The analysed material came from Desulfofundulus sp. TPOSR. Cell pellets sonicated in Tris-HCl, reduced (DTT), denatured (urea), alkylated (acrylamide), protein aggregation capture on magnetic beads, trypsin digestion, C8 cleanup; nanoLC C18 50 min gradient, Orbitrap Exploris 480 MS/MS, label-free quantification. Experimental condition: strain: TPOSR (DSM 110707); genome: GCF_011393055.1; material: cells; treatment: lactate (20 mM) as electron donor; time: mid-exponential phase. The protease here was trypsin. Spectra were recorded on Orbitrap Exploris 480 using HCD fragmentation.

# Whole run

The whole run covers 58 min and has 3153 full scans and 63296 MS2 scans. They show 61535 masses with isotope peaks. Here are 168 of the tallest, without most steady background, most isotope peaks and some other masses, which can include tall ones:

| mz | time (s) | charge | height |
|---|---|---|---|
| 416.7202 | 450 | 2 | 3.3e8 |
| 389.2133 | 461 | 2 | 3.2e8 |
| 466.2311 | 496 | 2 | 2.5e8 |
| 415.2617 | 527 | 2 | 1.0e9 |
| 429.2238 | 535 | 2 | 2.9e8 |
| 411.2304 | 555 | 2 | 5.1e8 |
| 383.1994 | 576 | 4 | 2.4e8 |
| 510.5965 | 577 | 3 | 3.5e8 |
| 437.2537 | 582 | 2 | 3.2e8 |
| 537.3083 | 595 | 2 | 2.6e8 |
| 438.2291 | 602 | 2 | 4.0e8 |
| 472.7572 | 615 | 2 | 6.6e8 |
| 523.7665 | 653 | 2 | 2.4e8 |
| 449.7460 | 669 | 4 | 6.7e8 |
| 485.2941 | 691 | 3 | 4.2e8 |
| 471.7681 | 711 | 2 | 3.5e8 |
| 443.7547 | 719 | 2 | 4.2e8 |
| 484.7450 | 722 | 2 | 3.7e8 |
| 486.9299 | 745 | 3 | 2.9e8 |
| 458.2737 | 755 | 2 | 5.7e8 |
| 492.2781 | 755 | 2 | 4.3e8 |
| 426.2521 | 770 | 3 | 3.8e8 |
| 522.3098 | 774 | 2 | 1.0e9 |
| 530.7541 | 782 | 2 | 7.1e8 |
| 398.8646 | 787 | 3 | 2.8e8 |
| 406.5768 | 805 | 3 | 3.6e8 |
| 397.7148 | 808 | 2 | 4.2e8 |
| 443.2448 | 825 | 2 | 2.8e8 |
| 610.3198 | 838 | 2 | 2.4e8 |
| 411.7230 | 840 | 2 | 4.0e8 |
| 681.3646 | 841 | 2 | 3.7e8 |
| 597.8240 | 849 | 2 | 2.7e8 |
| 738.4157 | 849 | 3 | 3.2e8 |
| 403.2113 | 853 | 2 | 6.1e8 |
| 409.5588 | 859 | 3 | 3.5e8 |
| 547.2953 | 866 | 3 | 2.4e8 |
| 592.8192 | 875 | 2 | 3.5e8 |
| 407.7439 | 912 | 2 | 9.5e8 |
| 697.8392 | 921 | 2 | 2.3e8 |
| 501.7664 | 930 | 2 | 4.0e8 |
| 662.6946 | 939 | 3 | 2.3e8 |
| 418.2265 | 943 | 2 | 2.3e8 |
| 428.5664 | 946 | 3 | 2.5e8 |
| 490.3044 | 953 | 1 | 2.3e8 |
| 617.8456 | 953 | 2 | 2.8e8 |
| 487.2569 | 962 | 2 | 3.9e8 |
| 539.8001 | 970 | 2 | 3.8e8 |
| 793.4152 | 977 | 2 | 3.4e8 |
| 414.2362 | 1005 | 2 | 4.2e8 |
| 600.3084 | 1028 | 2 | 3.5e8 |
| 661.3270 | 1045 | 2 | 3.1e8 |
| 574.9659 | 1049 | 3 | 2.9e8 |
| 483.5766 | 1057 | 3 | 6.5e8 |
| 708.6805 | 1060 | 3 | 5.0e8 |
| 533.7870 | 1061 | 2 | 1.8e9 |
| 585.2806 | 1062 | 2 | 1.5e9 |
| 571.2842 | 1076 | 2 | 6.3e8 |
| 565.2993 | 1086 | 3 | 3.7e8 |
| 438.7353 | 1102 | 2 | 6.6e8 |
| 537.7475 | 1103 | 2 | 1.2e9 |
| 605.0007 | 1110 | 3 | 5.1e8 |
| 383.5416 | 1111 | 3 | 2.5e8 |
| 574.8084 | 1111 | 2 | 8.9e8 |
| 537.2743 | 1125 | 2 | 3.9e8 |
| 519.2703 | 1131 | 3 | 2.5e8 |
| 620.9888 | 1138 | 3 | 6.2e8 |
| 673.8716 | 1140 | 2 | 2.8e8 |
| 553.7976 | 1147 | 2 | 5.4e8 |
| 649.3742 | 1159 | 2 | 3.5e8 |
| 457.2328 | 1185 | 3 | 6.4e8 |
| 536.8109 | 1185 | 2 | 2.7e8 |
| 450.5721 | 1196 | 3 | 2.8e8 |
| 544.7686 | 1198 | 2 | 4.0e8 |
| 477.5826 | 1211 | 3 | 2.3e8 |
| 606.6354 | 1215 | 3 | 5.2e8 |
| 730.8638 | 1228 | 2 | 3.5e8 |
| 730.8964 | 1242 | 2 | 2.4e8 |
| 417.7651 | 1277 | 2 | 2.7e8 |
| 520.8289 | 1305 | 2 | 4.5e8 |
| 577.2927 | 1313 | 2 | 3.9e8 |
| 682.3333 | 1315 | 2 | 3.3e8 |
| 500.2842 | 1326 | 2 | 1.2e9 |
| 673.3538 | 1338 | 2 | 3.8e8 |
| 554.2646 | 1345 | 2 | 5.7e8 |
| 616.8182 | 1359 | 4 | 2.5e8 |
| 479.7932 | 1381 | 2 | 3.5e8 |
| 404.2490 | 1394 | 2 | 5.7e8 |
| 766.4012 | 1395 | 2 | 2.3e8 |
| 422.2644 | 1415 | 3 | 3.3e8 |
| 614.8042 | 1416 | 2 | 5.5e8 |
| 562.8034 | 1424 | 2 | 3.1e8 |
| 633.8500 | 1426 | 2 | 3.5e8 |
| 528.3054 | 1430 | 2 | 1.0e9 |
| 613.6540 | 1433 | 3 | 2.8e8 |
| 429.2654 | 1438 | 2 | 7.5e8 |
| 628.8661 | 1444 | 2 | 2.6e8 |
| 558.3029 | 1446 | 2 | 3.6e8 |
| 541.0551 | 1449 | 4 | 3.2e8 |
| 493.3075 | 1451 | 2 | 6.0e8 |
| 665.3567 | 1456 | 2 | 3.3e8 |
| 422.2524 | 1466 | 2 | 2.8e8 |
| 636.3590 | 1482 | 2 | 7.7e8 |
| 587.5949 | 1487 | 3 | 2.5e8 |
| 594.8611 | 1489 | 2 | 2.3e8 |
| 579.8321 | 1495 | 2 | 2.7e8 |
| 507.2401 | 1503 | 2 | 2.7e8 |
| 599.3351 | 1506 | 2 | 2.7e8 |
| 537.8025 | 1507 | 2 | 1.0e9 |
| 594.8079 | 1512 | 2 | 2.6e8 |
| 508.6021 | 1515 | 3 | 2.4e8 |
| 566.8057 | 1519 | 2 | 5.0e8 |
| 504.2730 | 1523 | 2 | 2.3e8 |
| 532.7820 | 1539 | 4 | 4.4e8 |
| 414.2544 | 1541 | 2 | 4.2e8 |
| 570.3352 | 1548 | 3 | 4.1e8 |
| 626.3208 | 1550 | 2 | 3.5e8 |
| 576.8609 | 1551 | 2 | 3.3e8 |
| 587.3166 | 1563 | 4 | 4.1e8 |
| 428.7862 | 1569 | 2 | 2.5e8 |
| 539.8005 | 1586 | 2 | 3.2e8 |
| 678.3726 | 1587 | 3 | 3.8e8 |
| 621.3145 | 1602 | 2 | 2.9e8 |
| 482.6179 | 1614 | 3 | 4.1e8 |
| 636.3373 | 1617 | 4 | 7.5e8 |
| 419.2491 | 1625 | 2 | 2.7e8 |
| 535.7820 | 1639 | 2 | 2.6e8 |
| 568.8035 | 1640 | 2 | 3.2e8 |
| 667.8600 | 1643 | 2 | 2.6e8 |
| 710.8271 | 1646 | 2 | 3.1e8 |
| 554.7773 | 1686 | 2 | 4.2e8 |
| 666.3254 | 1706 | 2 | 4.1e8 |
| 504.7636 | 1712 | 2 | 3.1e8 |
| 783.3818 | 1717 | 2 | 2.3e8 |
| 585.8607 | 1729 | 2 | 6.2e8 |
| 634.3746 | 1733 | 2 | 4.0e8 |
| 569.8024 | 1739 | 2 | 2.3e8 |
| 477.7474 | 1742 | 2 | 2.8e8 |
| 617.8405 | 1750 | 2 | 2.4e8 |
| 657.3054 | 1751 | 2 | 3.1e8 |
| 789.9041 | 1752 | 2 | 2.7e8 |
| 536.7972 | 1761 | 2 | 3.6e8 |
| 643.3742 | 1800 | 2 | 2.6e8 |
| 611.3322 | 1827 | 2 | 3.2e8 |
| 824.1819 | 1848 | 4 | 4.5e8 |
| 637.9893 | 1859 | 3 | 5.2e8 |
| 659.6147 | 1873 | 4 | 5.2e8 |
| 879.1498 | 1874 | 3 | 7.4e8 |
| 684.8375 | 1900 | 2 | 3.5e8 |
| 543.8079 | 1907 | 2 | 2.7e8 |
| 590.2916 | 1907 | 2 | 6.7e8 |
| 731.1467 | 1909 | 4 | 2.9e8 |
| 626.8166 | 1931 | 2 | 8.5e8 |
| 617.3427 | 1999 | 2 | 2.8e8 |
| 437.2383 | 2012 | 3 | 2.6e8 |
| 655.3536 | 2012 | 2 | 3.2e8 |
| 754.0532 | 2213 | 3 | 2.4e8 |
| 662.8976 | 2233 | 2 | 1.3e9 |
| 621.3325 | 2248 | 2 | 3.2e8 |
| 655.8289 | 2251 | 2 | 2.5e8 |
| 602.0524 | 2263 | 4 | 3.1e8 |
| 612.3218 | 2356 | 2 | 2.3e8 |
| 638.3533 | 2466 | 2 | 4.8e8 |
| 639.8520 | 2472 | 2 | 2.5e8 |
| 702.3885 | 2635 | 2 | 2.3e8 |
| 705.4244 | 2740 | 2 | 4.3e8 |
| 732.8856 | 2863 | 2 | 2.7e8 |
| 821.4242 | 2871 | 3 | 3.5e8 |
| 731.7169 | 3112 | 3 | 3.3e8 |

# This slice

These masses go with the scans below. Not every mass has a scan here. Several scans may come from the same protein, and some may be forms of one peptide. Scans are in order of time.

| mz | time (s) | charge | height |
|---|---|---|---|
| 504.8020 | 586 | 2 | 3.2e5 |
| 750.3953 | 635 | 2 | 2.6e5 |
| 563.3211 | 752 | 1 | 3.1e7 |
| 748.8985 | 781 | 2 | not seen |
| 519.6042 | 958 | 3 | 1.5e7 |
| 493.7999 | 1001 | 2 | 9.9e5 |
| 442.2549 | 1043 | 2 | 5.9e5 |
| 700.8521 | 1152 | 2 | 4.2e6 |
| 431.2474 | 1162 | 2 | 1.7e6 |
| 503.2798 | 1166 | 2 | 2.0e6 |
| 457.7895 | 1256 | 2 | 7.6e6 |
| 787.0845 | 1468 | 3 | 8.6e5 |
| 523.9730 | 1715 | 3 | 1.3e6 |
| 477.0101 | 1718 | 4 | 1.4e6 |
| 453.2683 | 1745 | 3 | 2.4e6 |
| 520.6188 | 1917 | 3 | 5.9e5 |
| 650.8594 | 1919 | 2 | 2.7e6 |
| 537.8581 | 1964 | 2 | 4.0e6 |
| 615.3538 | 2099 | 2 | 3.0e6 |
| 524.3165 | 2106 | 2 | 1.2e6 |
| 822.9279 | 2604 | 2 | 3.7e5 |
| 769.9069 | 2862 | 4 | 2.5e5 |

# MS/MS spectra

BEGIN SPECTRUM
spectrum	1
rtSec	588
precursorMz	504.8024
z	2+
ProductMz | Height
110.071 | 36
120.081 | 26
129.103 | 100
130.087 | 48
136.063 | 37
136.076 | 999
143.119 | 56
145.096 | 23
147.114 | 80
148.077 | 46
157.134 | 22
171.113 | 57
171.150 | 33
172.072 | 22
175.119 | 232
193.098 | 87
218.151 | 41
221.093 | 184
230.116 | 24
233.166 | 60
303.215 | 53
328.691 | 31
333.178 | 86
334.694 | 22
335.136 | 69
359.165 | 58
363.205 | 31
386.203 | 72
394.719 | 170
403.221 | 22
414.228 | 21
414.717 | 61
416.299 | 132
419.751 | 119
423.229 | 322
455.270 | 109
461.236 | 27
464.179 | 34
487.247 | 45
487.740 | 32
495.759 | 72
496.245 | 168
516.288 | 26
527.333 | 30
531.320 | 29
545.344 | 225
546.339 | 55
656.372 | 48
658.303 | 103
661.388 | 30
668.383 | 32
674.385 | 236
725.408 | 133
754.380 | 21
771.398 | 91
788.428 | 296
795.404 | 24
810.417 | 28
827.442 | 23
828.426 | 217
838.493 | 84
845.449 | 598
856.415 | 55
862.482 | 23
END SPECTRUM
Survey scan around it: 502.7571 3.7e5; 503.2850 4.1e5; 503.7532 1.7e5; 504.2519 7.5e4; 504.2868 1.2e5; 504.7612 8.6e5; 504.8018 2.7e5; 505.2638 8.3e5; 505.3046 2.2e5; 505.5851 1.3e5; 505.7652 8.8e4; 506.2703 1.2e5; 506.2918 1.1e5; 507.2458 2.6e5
Top candidate: no reliable match

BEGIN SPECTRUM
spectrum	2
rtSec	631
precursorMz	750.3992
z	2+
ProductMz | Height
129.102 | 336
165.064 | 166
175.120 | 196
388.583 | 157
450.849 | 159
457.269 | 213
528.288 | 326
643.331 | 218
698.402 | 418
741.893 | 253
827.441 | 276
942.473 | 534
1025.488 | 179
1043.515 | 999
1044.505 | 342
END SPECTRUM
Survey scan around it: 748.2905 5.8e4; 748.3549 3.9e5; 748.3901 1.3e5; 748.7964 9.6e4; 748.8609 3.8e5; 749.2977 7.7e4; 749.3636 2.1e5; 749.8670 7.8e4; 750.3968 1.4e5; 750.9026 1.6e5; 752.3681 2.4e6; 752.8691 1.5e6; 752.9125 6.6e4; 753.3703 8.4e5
Top candidate: LTNKTDEAVANPAR
How sure: 0.99
Protein: Adenine-specific DNA methylase, contains a Zn-ribbon domain (SAMN02745219_00716, A0A1M6CPJ4, Desulfofundulus thermosubterraneus)
Assignments: y1 = 175.120, y5 = 528.288, y12++ = 643.331, y7 = 698.402, p-NH3++ = 741.893, y8 = 827.441, y9 = 942.473, y10-H2O = 1025.488, y10 = 1043.515

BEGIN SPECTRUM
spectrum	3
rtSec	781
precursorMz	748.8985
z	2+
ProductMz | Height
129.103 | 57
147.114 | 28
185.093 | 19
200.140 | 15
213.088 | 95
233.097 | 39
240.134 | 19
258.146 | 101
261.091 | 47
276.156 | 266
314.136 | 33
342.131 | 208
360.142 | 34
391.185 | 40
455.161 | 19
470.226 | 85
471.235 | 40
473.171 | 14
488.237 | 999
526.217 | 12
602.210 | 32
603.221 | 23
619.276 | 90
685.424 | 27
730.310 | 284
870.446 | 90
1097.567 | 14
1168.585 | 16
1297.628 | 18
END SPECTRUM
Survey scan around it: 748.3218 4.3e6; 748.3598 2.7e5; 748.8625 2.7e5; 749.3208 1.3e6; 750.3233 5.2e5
Top candidate: AKEANIPNENIQR
How sure: 0.80
Protein: Probable transcriptional regulatory protein SAMN02745219_01919 (SAMN02745219_01919, A0A1M6H737, Desulfofundulus thermosubterraneus), if the peptide is right
Assignments: b2 = 200.140, y7 = 870.446, y9 = 1097.567, y10 = 1168.585, y11 = 1297.628

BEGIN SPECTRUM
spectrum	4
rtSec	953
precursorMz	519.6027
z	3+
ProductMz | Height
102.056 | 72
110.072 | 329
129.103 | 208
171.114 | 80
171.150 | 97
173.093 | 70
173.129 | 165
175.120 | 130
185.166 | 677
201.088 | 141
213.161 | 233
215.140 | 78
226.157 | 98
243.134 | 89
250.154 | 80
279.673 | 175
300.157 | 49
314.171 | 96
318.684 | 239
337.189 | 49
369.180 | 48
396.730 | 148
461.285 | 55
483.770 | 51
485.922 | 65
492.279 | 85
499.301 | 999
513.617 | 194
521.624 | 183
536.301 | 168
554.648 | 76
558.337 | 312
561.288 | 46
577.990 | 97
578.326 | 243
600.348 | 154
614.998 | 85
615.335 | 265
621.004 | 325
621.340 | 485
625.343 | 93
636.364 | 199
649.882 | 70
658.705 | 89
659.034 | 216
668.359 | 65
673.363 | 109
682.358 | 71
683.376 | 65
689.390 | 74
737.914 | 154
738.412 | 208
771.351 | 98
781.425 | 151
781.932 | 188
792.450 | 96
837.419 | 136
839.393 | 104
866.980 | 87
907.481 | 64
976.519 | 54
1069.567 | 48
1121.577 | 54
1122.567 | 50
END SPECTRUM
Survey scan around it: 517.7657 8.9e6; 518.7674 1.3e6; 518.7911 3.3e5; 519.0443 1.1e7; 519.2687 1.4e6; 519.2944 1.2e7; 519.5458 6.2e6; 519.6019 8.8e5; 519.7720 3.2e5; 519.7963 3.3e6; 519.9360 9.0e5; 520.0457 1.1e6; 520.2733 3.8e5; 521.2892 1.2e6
Top candidate: TPQDTVEIDPTGKR
How sure: 0.90
Protein: YlxR domain-containing protein (SAMN02745219_00305, A0A1M6B4R7, Desulfofundulus thermosubterraneus)
Assignments: imm. E = 102.056, a2 = 171.114, y1 = 175.120, y5++ = 279.673, y6++ = 337.189, y4 = 461.285, y13+++ = 485.922, y5 = 558.337, y6 = 673.363, b7 = 771.351
Looks chimeric with: VLEAVSPKKDVDGVHPINR [z=4] - b2 = 213.161, y4 = 499.301, y5 = 636.364, y7 = 792.450, y8 = 907.481, y10 = 1121.577

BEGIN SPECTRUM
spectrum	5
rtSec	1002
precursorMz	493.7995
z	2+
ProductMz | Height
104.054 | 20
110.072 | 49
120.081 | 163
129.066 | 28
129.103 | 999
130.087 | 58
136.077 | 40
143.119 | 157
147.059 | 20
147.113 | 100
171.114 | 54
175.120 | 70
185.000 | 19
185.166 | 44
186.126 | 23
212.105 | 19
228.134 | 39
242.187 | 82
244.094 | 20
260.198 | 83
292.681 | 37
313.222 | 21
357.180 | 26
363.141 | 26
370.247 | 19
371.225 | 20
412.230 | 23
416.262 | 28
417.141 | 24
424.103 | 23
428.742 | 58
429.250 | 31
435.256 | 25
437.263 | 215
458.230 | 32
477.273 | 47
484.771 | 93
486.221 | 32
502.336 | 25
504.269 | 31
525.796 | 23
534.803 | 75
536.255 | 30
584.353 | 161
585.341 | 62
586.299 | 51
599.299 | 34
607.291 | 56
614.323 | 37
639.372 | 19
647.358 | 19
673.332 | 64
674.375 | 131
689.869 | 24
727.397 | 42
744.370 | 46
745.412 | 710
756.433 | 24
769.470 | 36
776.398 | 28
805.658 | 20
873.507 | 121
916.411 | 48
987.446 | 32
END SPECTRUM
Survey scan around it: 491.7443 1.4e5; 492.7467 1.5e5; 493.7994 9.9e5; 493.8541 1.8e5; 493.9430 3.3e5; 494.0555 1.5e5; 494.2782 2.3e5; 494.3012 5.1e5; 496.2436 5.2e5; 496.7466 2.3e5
Top candidate: IKAGLDELK
How sure: 0.95
Protein: DNA-binding transcriptional regulator, LysR family (SAMN02745219_00444, A0A1M6BM66, Desulfofundulus thermosubterraneus)
Assignments: y1-H2O = 129.103, y1-NH3 = 130.087, y1 = 147.113, b2 = 242.187, y2 = 260.198, b3 = 313.222, internal AGLD = 357.180, b4 = 370.247, b8-NH3++ = 412.230, y8-NH3++ = 428.742, y8++ = 437.263, y4 = 504.269, y6 = 674.375, b7 = 727.397, y7 = 745.412, y8 = 873.507

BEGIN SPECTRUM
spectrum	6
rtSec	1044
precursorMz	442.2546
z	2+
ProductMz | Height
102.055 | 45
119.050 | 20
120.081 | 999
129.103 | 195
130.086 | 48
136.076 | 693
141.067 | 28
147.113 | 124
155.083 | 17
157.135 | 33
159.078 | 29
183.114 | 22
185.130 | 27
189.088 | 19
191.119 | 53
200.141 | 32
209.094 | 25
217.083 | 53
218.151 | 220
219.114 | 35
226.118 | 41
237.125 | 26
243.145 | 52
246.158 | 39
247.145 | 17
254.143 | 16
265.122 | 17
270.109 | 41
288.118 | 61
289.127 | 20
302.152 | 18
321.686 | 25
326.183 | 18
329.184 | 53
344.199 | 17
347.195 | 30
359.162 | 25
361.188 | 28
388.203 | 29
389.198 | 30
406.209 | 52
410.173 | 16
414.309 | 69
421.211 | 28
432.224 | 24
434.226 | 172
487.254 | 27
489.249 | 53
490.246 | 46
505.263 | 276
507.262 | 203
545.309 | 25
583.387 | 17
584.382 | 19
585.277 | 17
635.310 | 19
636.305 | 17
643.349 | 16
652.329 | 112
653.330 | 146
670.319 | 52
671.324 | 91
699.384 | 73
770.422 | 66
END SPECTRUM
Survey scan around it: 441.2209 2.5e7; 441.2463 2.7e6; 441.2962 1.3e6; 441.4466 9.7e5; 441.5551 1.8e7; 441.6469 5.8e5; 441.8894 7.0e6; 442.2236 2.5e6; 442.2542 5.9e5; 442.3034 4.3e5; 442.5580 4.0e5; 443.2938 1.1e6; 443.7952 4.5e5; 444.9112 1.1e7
Top candidate: IAGPLADAR
How sure: 0.90
Protein: DUF3883 domain-containing protein (GFC01_12355, A0A6N7ISX4, Desulfofundulus thermobenzoicus)
Assignments: a2 = 157.135, b2 = 185.130, y2 = 246.158, y6++ = 321.686, y3 = 361.188, y4 = 432.224, y5 = 545.309, y7 = 699.384, y8 = 770.422

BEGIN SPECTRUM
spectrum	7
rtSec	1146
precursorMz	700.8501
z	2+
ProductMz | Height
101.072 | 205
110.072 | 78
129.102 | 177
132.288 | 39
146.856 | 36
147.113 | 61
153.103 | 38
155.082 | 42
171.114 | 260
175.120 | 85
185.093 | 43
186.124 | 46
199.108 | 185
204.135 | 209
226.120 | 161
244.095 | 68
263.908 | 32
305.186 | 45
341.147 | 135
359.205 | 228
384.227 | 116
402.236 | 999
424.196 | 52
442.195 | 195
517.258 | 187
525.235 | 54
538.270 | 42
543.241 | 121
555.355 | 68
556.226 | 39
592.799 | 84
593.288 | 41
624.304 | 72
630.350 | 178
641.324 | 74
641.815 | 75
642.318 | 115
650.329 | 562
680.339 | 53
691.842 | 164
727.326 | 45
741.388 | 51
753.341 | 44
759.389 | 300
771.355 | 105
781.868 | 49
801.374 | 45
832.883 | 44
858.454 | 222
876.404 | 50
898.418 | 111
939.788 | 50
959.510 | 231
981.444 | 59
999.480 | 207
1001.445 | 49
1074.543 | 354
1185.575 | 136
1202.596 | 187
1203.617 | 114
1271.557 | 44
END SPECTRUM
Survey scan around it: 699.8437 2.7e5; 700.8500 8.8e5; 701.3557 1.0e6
Against scan 4, the neutral mass is about 156.10 Da lighter. The peaks in common include that scan's b7. Moved by the same mass: that scan's y4 to 305.186 (y3 here), y5 to 402.236 (y4 here), y6 to 517.258 (y5 here).
Top candidate: TPQDTVEIDPTGK
How sure: 0.99
Protein: YlxR domain-containing protein (SAMN02745219_00305, A0A1M6B4R7, Desulfofundulus thermosubterraneus)
Assignments: imm. Q = 101.072, y1-H2O = 129.102, y1 = 147.113, a2 = 171.114, y2-H2O = 186.124, b2 = 199.108, y2 = 204.135, internal PQ = 226.120, internal QD = 244.095, y3 = 305.186, internal PQD = 341.147, y4-H2O = 384.227, y4 = 402.236, b4 = 442.195, y5 = 517.258, b5-H2O = 525.235, b5 = 543.241, y11-H2O++ = 592.799, y11-NH3++ = 593.288, b6-H2O = 624.304, y6 = 630.350, y12-H2O++ = 641.324, y12-NH3++ = 641.815, b6 = 642.318, y12++ = 650.329, p-H2O++ = 691.842, y7-H2O = 741.388, b7-H2O = 753.341, y7 = 759.389, b7 = 771.355, y8 = 858.454, y9 = 959.510, b9-H2O = 981.444, b9 = 999.480, y10 = 1074.543, y11-NH3 = 1185.575, y11 = 1202.596

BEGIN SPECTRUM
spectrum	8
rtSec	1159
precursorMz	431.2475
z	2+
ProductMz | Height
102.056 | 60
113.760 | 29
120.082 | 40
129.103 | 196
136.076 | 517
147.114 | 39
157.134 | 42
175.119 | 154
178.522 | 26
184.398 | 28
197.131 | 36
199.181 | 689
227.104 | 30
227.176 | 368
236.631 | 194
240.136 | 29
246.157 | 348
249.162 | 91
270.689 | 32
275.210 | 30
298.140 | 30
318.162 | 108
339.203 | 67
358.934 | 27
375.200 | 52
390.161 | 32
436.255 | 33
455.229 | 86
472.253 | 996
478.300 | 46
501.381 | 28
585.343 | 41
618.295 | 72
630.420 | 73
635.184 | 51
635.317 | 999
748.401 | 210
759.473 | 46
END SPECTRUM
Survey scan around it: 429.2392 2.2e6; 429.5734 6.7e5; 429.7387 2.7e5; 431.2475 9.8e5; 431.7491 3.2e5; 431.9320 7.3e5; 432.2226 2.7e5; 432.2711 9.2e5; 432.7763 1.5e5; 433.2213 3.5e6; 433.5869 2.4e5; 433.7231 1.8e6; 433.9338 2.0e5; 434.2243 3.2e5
Top candidate: LLYPEAR
How sure: 0.99
Protein: DNA-binding transcriptional regulator, LysR family (SAMN02745219_00444, A0A1M6BM66, Desulfofundulus thermosubterraneus)
Assignments: imm. E = 102.056, imm. Y = 136.076, y1 = 175.119, a2 = 199.181, internal PE = 227.104, b2 = 227.176, y4++ = 236.631, y2 = 246.157, internal PEA = 298.140, y5++ = 318.162, y3 = 375.200, y4-NH3 = 455.229, y4 = 472.253, y5-NH3 = 618.295, y5 = 635.317, y6 = 748.401

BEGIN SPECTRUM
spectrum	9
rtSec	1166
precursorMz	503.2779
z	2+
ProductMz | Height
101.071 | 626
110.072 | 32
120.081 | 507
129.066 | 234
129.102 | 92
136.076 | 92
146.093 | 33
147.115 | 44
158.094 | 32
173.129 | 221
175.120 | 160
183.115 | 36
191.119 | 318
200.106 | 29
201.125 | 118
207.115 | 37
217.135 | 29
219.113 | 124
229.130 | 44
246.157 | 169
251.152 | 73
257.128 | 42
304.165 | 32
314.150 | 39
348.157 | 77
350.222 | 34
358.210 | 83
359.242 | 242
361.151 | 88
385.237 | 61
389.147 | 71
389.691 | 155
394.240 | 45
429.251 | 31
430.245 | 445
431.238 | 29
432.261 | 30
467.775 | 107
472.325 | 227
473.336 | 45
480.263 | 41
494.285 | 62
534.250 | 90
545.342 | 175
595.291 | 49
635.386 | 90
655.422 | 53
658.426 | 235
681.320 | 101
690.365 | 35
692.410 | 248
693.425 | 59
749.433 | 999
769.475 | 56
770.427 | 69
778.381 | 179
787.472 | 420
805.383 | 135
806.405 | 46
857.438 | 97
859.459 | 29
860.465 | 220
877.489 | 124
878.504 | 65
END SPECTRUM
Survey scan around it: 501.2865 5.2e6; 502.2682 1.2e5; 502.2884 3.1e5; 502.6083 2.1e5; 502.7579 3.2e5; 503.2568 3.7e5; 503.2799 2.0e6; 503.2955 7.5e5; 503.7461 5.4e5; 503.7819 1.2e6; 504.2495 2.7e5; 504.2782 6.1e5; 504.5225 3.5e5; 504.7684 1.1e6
Top candidate: GAQGGYILAR
How sure: 0.99
Protein: Rrf2 family transcriptional regulator (GFC01_07720, A0A6N7IQ92, Desulfofundulus thermobenzoicus)
Assignments: a2 = 101.071, b2 = 129.066, imm. Y = 136.076, y1-NH3 = 158.094, y1 = 175.120, internal AQ = 200.106, a3 = 229.130, y2 = 246.157, b3 = 257.128, b4 = 314.150, y3 = 359.242, y4 = 472.325, y5 = 635.386, y6 = 692.410, y7 = 749.433, y8-NH3 = 860.465, y8 = 877.489
Looks chimeric with: AFEIIREK [z=2] - y1 = 147.115, b2 = 219.113, b3 = 348.157, y3 = 432.261, y4 = 545.342, y5 = 658.426, y6 = 787.472

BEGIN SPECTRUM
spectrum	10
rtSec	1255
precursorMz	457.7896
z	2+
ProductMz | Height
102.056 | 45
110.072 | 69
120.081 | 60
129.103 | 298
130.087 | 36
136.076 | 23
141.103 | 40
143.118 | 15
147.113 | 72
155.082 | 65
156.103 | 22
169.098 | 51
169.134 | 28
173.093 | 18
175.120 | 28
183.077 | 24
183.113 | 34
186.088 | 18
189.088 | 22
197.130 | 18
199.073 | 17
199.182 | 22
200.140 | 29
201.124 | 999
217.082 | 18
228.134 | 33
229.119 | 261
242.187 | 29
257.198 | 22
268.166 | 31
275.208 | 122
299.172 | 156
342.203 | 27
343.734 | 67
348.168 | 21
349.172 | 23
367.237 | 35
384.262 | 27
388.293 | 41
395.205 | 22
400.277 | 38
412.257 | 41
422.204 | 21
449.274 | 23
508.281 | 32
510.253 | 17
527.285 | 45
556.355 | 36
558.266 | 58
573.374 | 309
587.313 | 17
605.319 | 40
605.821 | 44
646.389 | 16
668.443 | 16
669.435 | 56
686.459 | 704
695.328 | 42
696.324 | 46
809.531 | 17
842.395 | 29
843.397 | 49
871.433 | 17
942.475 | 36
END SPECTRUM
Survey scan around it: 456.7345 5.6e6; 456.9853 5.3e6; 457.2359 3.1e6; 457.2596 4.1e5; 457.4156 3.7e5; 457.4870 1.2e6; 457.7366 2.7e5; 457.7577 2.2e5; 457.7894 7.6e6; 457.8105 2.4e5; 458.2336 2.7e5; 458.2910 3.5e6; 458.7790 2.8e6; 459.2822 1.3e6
Top candidate: DILNAIKK
How sure: 0.98
Protein: CBS domain-containing protein (SAMN02745219_00863, A0A1M6D8U4, Desulfofundulus thermosubterraneus)
Assignments: y1-H2O = 129.103, y1-NH3 = 130.087, y1 = 147.113, internal NA = 186.088, internal LN-CO = 200.140, a2 = 201.124, internal LN = 228.134, b2 = 229.119, internal IK = 242.187, y2-H2O = 257.198, y2 = 275.208, internal LNA = 299.172, b3 = 342.203, y6++ = 343.734, y3 = 388.293, y7++ = 400.277, internal ILNA = 412.257, p-NH3++ = 449.274, b5-NH3 = 510.253, b5 = 527.285, y5 = 573.374, y6-NH3 = 669.435, y6 = 686.459
Looks chimeric with: EASEAKPAVVFHYGYR [z=4] - y1 = 175.120, y3 = 395.205, y4 = 558.266, y5 = 695.328, y6 = 842.395

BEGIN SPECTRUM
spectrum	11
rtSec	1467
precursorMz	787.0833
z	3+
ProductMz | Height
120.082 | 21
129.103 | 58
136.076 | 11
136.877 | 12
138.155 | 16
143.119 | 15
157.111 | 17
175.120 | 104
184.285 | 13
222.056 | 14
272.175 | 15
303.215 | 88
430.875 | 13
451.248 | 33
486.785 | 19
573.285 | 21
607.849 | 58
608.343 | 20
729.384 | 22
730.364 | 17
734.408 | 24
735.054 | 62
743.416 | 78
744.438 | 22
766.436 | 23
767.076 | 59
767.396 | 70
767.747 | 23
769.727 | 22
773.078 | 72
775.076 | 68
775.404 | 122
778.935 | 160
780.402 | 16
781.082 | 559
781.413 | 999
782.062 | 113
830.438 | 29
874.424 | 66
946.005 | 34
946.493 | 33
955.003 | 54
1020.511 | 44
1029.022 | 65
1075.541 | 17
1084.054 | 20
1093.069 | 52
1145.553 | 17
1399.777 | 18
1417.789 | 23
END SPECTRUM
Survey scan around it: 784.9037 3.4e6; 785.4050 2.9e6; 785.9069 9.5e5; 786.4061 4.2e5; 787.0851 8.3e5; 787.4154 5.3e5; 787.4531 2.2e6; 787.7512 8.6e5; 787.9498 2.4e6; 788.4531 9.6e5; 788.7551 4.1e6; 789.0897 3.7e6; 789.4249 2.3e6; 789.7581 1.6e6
Top candidate: FFRPPNDRDLEALREAEKR
How sure: 0.90
Protein: Adenine-specific DNA methylase, contains a Zn-ribbon domain (SAMN02745219_00716, A0A1M6CPJ4, Desulfofundulus thermosubterraneus)
Assignments: imm. F = 120.082, y1-H2O = 157.111, y1 = 175.120, y2 = 303.215, b3 = 451.248, y8++ = 486.785, b9++ = 573.285, y10++ = 607.849, y12-H2O++ = 734.408, y12++ = 743.416, p-H2O+++ = 781.082, p-NH3+++ = 781.413, b7 = 874.424, y16-H2O++ = 946.005, y16-NH3++ = 946.493, y16++ = 955.003, b17-NH3++ = 1020.511, b17++ = 1029.022, b18-H2O++ = 1084.054, b18++ = 1093.069, b9 = 1145.553

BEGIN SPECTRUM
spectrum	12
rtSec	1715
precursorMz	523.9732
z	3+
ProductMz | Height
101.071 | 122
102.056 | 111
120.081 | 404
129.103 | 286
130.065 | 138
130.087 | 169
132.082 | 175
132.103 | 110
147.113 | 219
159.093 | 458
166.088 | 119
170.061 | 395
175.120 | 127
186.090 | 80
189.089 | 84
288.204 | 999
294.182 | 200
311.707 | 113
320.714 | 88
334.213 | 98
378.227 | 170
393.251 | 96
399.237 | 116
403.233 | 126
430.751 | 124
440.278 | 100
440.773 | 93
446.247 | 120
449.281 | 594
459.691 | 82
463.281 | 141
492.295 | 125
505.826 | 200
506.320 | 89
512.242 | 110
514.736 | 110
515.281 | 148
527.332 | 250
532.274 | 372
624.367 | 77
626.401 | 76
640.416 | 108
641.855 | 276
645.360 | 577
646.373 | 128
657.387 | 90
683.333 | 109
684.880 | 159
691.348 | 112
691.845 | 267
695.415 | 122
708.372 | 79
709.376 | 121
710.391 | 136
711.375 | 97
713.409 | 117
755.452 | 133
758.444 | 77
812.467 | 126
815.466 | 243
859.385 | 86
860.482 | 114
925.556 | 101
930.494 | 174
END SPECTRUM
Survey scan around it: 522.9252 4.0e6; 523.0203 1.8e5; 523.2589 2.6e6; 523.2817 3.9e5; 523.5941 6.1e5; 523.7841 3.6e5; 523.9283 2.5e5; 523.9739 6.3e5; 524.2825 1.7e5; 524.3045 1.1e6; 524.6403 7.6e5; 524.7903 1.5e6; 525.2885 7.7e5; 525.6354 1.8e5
Top candidate: RLEKLDGLIEDIR
How sure: 0.99
Protein: DUF3883 domain-containing protein (GFC01_12355, A0A6N7ISX4, Desulfofundulus thermobenzoicus)
Assignments: imm. E = 102.056, y1 = 175.120, y2 = 288.204, b5-H2O++ = 311.707, b5++ = 320.714, b6++ = 378.227, b3 = 399.237, y3 = 403.233, b8++ = 463.281, b4 = 527.332, y4 = 532.274, b5 = 640.416, b11++ = 641.855, y5 = 645.360, b6 = 755.452, y6 = 758.444, b7 = 812.467, y7 = 815.466, b8 = 925.556, y8 = 930.494

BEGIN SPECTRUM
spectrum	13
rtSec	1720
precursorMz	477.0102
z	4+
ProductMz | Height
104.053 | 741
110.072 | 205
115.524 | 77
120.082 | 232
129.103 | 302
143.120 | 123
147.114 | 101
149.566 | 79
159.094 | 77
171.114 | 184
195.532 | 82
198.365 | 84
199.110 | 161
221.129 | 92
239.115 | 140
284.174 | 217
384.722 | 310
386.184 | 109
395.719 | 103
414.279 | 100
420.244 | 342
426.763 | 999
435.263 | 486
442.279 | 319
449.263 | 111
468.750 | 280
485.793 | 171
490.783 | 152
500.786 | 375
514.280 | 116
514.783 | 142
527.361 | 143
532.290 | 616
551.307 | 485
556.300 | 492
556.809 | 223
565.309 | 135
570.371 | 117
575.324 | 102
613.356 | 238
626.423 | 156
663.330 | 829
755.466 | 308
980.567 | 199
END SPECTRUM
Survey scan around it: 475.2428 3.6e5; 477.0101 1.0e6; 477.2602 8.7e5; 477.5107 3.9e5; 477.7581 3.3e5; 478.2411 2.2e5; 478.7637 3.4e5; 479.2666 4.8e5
Top candidate: RVLKDDGIMTIMFTHK
How sure: 0.90
Protein: Adenine-specific DNA methylase, contains a Zn-ribbon domain (SAMN02745219_00716, A0A1M6CPJ4, Desulfofundulus thermosubterraneus)
Assignments: imm. M = 104.053, imm. H = 110.072, imm. F = 120.082, y1-H2O = 129.103, y1 = 147.114, y2 = 284.174, internal FTH = 386.184, b8++ = 449.263, y4-H2O = 514.280, b9++ = 514.783, y4 = 532.290, b10-H2O++ = 556.300, b10++ = 565.309, y5 = 663.330

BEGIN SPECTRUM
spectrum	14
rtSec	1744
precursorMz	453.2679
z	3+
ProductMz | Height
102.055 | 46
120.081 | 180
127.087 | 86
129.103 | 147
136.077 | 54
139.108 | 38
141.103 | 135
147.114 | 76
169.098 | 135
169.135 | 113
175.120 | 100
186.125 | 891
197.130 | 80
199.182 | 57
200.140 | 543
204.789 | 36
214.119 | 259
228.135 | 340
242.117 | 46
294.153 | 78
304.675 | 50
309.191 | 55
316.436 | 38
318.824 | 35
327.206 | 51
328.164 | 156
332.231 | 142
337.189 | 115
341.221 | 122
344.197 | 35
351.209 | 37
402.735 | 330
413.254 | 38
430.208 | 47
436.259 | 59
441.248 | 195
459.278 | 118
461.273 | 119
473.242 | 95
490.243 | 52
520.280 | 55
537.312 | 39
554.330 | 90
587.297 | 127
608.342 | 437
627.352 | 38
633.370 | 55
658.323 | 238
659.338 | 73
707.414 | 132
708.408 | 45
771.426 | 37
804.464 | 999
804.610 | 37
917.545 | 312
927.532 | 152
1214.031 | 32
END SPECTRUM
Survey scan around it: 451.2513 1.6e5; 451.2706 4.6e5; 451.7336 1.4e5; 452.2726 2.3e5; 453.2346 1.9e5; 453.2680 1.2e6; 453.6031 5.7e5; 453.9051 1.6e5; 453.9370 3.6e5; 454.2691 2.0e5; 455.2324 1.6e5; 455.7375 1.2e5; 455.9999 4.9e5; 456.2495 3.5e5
Top candidate: NVNILPVFEGKK
How sure: 0.99
Protein: CBS domain-containing protein (SAMN02745219_00863, A0A1M6D8U4, Desulfofundulus thermosubterraneus)
Assignments: imm. E = 102.055, imm. F = 120.081, y1-H2O = 129.103, y1 = 147.114, internal PV-CO = 169.135, a2 = 186.125, internal PV = 197.130, internal NI-CO = 200.140, b2 = 214.119, internal NI = 228.135, y5++ = 304.675, internal VNI = 327.206, b3 = 328.164, y3 = 332.231, internal NIL = 341.221, internal PVF = 344.197, y7++ = 402.735, a4 = 413.254, b4 = 441.248, y8++ = 459.278, y4 = 461.273, internal PVFE = 473.242, b5-NH3 = 537.312, b5 = 554.330, y5 = 608.342, b6-H2O = 633.370, y6 = 707.414, y7 = 804.464, y8 = 917.545

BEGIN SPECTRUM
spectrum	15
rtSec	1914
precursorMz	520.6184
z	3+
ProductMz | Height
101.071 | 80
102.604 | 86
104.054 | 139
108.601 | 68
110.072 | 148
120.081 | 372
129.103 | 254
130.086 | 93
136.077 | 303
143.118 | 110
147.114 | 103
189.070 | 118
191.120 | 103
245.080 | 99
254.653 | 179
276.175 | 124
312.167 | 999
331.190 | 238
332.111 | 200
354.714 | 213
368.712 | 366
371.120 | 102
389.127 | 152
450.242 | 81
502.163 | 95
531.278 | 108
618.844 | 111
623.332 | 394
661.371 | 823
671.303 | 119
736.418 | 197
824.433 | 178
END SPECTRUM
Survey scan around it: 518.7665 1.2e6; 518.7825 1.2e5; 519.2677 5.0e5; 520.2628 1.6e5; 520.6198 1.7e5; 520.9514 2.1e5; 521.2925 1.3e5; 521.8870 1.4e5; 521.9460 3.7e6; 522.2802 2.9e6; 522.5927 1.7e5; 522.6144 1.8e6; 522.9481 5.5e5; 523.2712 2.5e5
Top candidate: RTLHDLYPELFR
How sure: 0.90
Protein: Adenine-specific DNA methylase, contains a Zn-ribbon domain (SAMN02745219_00716, A0A1M6CPJ4, Desulfofundulus thermosubterraneus)
Assignments: imm. H = 110.072, imm. F = 120.081, imm. Y = 136.077, b4++ = 254.653, b5++ = 312.167, y5++ = 331.190, b6++ = 368.712, b7++ = 450.242, b5 = 623.332, y5 = 661.371, b6 = 736.418, y6 = 824.433

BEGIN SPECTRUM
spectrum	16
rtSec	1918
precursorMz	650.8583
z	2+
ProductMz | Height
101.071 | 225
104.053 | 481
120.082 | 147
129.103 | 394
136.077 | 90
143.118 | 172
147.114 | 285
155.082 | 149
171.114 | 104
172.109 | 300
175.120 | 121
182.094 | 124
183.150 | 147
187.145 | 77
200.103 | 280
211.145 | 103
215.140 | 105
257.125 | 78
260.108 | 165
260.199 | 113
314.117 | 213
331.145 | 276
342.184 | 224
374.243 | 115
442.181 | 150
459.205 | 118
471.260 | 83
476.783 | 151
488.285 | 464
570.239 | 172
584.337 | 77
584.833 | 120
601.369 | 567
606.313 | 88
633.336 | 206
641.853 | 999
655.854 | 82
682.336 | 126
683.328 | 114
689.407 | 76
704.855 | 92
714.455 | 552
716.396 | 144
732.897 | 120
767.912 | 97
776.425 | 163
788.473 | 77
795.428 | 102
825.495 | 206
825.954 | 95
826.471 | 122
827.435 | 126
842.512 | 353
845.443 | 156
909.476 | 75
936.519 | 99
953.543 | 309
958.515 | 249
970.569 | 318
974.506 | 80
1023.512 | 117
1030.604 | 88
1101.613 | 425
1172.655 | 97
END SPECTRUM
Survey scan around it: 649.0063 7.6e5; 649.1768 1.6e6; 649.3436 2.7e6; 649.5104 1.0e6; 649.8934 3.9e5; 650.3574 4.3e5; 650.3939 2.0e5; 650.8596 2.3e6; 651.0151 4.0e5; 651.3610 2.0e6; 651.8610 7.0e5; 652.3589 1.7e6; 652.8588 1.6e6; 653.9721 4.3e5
Top candidate: QAMQQLLNNLK
How sure: 0.99
Protein: Prenylated flavin chaperone LpdD-like domain-containing protein (SAMN02745219_02513, A0A1M6J5A0, Desulfofundulus thermosubterraneus)
Assignments: a1 = 101.071, imm. M = 104.053, y1-H2O = 129.103, y1 = 147.114, a2 = 172.109, b2-H2O = 182.094, b2 = 200.103, internal QQ = 257.125, internal MQ = 260.108, y2 = 260.199, b3-NH3 = 314.117, b3 = 331.145, y3 = 374.243, b4-NH3 = 442.181, b4 = 459.205, y4-NH3 = 471.260, y4 = 488.285, b5-NH3 = 570.239, y5-NH3 = 584.337, y5 = 601.369, p-H2O++ = 641.853, b6-H2O = 682.336, b6-NH3 = 683.328, y6 = 714.455, b7-H2O = 795.428, y7-NH3 = 825.495, y7 = 842.512, b8-H2O = 909.476, y8-NH3 = 953.543, y8 = 970.569, b9-H2O = 1023.512, y9 = 1101.613, y10 = 1172.655

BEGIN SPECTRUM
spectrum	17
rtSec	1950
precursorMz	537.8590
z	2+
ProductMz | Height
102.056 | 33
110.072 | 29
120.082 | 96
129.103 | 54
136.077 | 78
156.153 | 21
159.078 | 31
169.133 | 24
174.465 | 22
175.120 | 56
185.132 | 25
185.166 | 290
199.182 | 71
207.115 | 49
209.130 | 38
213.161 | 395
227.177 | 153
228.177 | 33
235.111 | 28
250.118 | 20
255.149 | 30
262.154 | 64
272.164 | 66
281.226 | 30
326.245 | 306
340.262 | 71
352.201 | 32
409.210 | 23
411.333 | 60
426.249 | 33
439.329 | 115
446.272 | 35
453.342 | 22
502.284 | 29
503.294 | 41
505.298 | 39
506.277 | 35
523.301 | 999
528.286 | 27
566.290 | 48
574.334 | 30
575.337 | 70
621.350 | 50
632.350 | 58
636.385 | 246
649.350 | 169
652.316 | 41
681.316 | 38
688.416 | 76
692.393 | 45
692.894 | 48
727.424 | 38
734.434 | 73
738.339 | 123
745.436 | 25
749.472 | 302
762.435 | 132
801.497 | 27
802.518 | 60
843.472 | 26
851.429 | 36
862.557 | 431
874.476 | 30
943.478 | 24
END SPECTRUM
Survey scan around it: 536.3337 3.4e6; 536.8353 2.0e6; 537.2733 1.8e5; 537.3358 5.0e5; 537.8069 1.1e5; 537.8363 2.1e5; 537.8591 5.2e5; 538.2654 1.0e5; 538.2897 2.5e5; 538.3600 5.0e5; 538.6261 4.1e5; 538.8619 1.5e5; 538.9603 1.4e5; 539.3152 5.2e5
Top candidate: none found

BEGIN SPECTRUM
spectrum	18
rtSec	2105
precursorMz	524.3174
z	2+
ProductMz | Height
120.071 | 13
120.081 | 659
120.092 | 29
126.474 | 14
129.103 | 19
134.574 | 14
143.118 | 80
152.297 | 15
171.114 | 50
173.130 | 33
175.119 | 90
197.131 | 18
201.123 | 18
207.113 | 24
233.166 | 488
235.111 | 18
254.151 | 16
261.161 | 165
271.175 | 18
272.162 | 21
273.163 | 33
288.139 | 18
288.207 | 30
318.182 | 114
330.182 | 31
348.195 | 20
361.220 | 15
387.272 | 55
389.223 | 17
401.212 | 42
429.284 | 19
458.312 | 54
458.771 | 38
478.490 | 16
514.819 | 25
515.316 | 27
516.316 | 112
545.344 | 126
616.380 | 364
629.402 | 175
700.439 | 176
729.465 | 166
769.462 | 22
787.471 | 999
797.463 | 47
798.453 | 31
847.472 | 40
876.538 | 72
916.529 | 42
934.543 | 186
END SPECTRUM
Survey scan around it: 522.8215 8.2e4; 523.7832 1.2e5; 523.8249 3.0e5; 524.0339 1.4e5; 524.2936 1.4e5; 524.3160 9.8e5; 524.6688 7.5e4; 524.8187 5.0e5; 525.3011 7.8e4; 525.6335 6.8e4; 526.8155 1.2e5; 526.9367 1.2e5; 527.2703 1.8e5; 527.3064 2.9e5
Top candidate: LFSALEVIR
How sure: 0.99
Protein: TGS domain-containing protein (SAMN02745219_00131, A0A1M6AFM7, Desulfofundulus thermosubterraneus)
Assignments: imm. F = 120.081, y1 = 175.119, internal FS-CO = 207.113, a2 = 233.166, internal FS = 235.111, internal SAL-H2O = 254.151, b2 = 261.161, y2-NH3 = 271.175, internal SAL = 272.162, y2 = 288.207, b3-H2O = 330.182, b3 = 348.195, y3 = 387.272, y8-H2O++ = 458.771, p-H2O++ = 515.316, y4 = 516.316, y5 = 629.402, y6 = 700.439, y7-H2O = 769.462, y7 = 787.471, y8-H2O = 916.529, y8 = 934.543

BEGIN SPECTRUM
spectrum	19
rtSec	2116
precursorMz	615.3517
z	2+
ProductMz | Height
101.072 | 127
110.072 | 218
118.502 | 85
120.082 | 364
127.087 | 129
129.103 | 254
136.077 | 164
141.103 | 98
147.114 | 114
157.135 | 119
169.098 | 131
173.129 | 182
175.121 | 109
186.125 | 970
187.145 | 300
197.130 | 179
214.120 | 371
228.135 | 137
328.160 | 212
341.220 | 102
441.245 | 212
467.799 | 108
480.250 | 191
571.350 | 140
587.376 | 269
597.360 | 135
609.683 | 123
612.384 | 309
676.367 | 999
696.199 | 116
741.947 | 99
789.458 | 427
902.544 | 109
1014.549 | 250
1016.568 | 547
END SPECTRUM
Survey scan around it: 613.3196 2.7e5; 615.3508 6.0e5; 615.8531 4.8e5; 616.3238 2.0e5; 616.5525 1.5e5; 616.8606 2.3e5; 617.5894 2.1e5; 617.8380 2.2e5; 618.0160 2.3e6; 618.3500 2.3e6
Against scan 14, the neutral mass is about 128.09 Da lighter. The peaks in common include scan 14's b2, b3, b4 and y1. Moved by the same mass: that scan's y5 to 480.250 (y4 here), y7 to 676.367 (y6 here), y8 to 789.458 (y7 here).
Top candidate: NVNILPVFEGK
How sure: 0.99
Protein: CBS domain-containing protein (SAMN02745219_00863, A0A1M6D8U4, Desulfofundulus thermosubterraneus)
Assignments: imm. F = 120.082, y1-H2O = 129.103, y1 = 147.114, a2 = 186.125, internal PV = 197.130, b2 = 214.120, internal NI = 228.135, b3 = 328.160, internal NIL = 341.220, b4 = 441.245, y4 = 480.250, y6 = 676.367, y7 = 789.458, y8 = 902.544, y9 = 1016.568

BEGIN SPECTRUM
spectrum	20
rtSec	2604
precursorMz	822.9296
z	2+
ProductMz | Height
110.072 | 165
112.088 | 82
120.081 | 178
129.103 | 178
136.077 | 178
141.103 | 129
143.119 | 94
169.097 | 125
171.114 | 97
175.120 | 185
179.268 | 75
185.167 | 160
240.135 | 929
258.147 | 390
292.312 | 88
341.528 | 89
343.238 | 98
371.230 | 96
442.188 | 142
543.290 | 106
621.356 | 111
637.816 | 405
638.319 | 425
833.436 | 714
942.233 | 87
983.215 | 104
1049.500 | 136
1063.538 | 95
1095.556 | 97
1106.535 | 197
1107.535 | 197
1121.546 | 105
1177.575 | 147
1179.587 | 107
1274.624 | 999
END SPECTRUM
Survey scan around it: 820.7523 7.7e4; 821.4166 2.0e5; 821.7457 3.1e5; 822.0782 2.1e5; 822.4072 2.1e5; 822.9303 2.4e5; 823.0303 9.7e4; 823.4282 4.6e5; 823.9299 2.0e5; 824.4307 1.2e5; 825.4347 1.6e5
Top candidate: GSLLPAGTDPDWFLR
How sure: 0.99
Protein: Adenine-specific DNA methylase, contains a Zn-ribbon domain (SAMN02745219_00716, A0A1M6CPJ4, Desulfofundulus thermosubterraneus)
Assignments: imm. R-NH3 = 112.088, imm. F = 120.081, internal PA-CO = 141.103, internal PA = 169.097, y1 = 175.120, b3-H2O = 240.135, b3 = 258.147, a4 = 343.238, b4 = 371.230, y4 = 621.356, y11++ = 637.816, y11++ M+1 = 638.319, y6 = 833.436, y9 = 1106.535, y9 M+1 = 1107.535, y10 = 1177.575, y11 = 1274.624

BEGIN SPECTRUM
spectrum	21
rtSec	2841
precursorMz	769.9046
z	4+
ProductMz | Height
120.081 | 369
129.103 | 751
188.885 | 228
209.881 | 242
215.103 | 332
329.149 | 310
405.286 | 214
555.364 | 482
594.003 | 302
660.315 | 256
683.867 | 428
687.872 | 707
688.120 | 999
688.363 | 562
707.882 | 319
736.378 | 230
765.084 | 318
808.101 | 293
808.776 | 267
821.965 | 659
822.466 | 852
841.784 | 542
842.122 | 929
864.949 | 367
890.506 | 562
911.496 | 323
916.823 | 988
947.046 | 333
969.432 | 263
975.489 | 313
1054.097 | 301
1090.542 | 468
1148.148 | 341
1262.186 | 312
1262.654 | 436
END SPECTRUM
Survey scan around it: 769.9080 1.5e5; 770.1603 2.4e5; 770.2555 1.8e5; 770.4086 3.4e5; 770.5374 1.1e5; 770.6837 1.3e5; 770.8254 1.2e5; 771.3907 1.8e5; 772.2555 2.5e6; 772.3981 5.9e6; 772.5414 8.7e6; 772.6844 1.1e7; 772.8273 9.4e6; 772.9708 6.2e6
Top candidate: VDNPQTEWDVLHGLILAYREGD[Methyl]VPVAR
How sure: 0.15
Other contenders: VDNPQTEWDVLHGLILAYREGDVPVAR[Methyl] (0.15); VDNPQTEWDVLHGLILAYRE[Methyl]GDVPVAR (0.05)
The doubt is over which residue is modified.
Protein: Adenine-specific DNA methylase, contains a Zn-ribbon domain (SAMN02745219_00716, A0A1M6CPJ4, Desulfofundulus thermosubterraneus), if the peptide is right
Assignments, taking the likeliest candidate: b2 = 215.103, b3 = 329.149, y16+++ = 594.003, y24++++ = 687.872, y24++++ M+1 = 688.120, y20+++ = 765.084, y21+++ = 808.101, y15++ = 821.965, y15++ M+1 = 822.466, y22+++ = 841.784, y22+++ M+1 = 842.122, y16++ = 890.506, y24+++ = 916.823, y17++ = 947.046, y19++ = 1054.097, y22++ = 1262.186

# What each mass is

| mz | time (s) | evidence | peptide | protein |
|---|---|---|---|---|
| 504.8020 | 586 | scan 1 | unknown | - |
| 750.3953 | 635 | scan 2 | LTNKTDEAVANPAR | Adenine-specific DNA methylase, contains a Zn-ribbon domain (A0A1M6CPJ4) |
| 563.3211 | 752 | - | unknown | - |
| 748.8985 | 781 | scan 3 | AKEANIPNENIQR (uncertain) | Probable transcriptional regulatory protein SAMN02745219_01919 (A0A1M6H737), if the peptide is right |
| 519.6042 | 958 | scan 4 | TPQDTVEIDPTGKR | YlxR domain-containing protein (A0A1M6B4R7) |
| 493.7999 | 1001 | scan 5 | IKAGLDELK | DNA-binding transcriptional regulator, LysR family (A0A1M6BM66) |
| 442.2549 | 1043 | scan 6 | IAGPLADAR | DUF3883 domain-containing protein (A0A6N7ISX4) |
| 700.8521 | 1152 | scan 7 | TPQDTVEIDPTGK | YlxR domain-containing protein (A0A1M6B4R7) |
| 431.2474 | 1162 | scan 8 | LLYPEAR | DNA-binding transcriptional regulator, LysR family (A0A1M6BM66) |
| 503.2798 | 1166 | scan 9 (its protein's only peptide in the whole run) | GAQGGYILAR | Rrf2 family transcriptional regulator (A0A6N7IQ92) (rests on one peptide) |
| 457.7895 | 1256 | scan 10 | DILNAIKK | CBS domain-containing protein (A0A1M6D8U4) |
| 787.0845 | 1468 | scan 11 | FFRPPNDRDLEALREAEKR | Adenine-specific DNA methylase, contains a Zn-ribbon domain (A0A1M6CPJ4) |
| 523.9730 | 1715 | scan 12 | RLEKLDGLIEDIR | DUF3883 domain-containing protein (A0A6N7ISX4) |
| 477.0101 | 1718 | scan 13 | RVLKDDGIMTIMFTHK | Adenine-specific DNA methylase, contains a Zn-ribbon domain (A0A1M6CPJ4) |
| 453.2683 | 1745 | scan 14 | NVNILPVFEGKK | CBS domain-containing protein (A0A1M6D8U4) |
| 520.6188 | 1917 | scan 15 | RTLHDLYPELFR | Adenine-specific DNA methylase, contains a Zn-ribbon domain (A0A1M6CPJ4) |
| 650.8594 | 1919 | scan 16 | QAMQQLLNNLK | Prenylated flavin chaperone LpdD-like domain-containing protein (A0A1M6J5A0) |
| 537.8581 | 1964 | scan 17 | unknown | - |
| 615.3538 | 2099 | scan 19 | NVNILPVFEGK | CBS domain-containing protein (A0A1M6D8U4) |
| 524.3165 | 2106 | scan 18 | LFSALEVIR | TGS domain-containing protein (A0A1M6AFM7) |
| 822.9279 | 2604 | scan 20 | GSLLPAGTDPDWFLR | Adenine-specific DNA methylase, contains a Zn-ribbon domain (A0A1M6CPJ4) |
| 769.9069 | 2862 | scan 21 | VDNPQTEWDVLHGLILAYREGD[Methyl]VPVAR (only a guess) | Adenine-specific DNA methylase, contains a Zn-ribbon domain (A0A1M6CPJ4), if the peptide is right |

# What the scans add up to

- Scans 2, 11, 13, 15 and 20: 5 peptides of Adenine-specific DNA methylase, contains a Zn-ribbon domain (SAMN02745219_00716, A0A1M6CPJ4, Desulfofundulus thermosubterraneus). These scans cover residues 61-75, 474-492, 698-709, 712-725 and 749-764 of its 1077 residues. Scan 21 may belong here too.
- Scans 4 and 7: 2 peptides of YlxR domain-containing protein (SAMN02745219_00305, A0A1M6B4R7, Desulfofundulus thermosubterraneus). These scans cover residues 38-51 of its 96 residues.
- Scans 5 and 8: 2 peptides of DNA-binding transcriptional regulator, LysR family (SAMN02745219_00444, A0A1M6BM66, Desulfofundulus thermosubterraneus). These scans cover residues 63-69 and 78-86 of its 316 residues.
- Scans 6 and 12: 2 peptides of DUF3883 domain-containing protein (GFC01_12355, A0A6N7ISX4, Desulfofundulus thermobenzoicus). These scans cover residues 443-455 and 966-974 of its 1207 residues.
- Scans 10, 14 and 19: 3 peptides of CBS domain-containing protein (SAMN02745219_00863, A0A1M6D8U4, Desulfofundulus thermosubterraneus). These scans cover residues 69-76 and 137-148 of its 166 residues.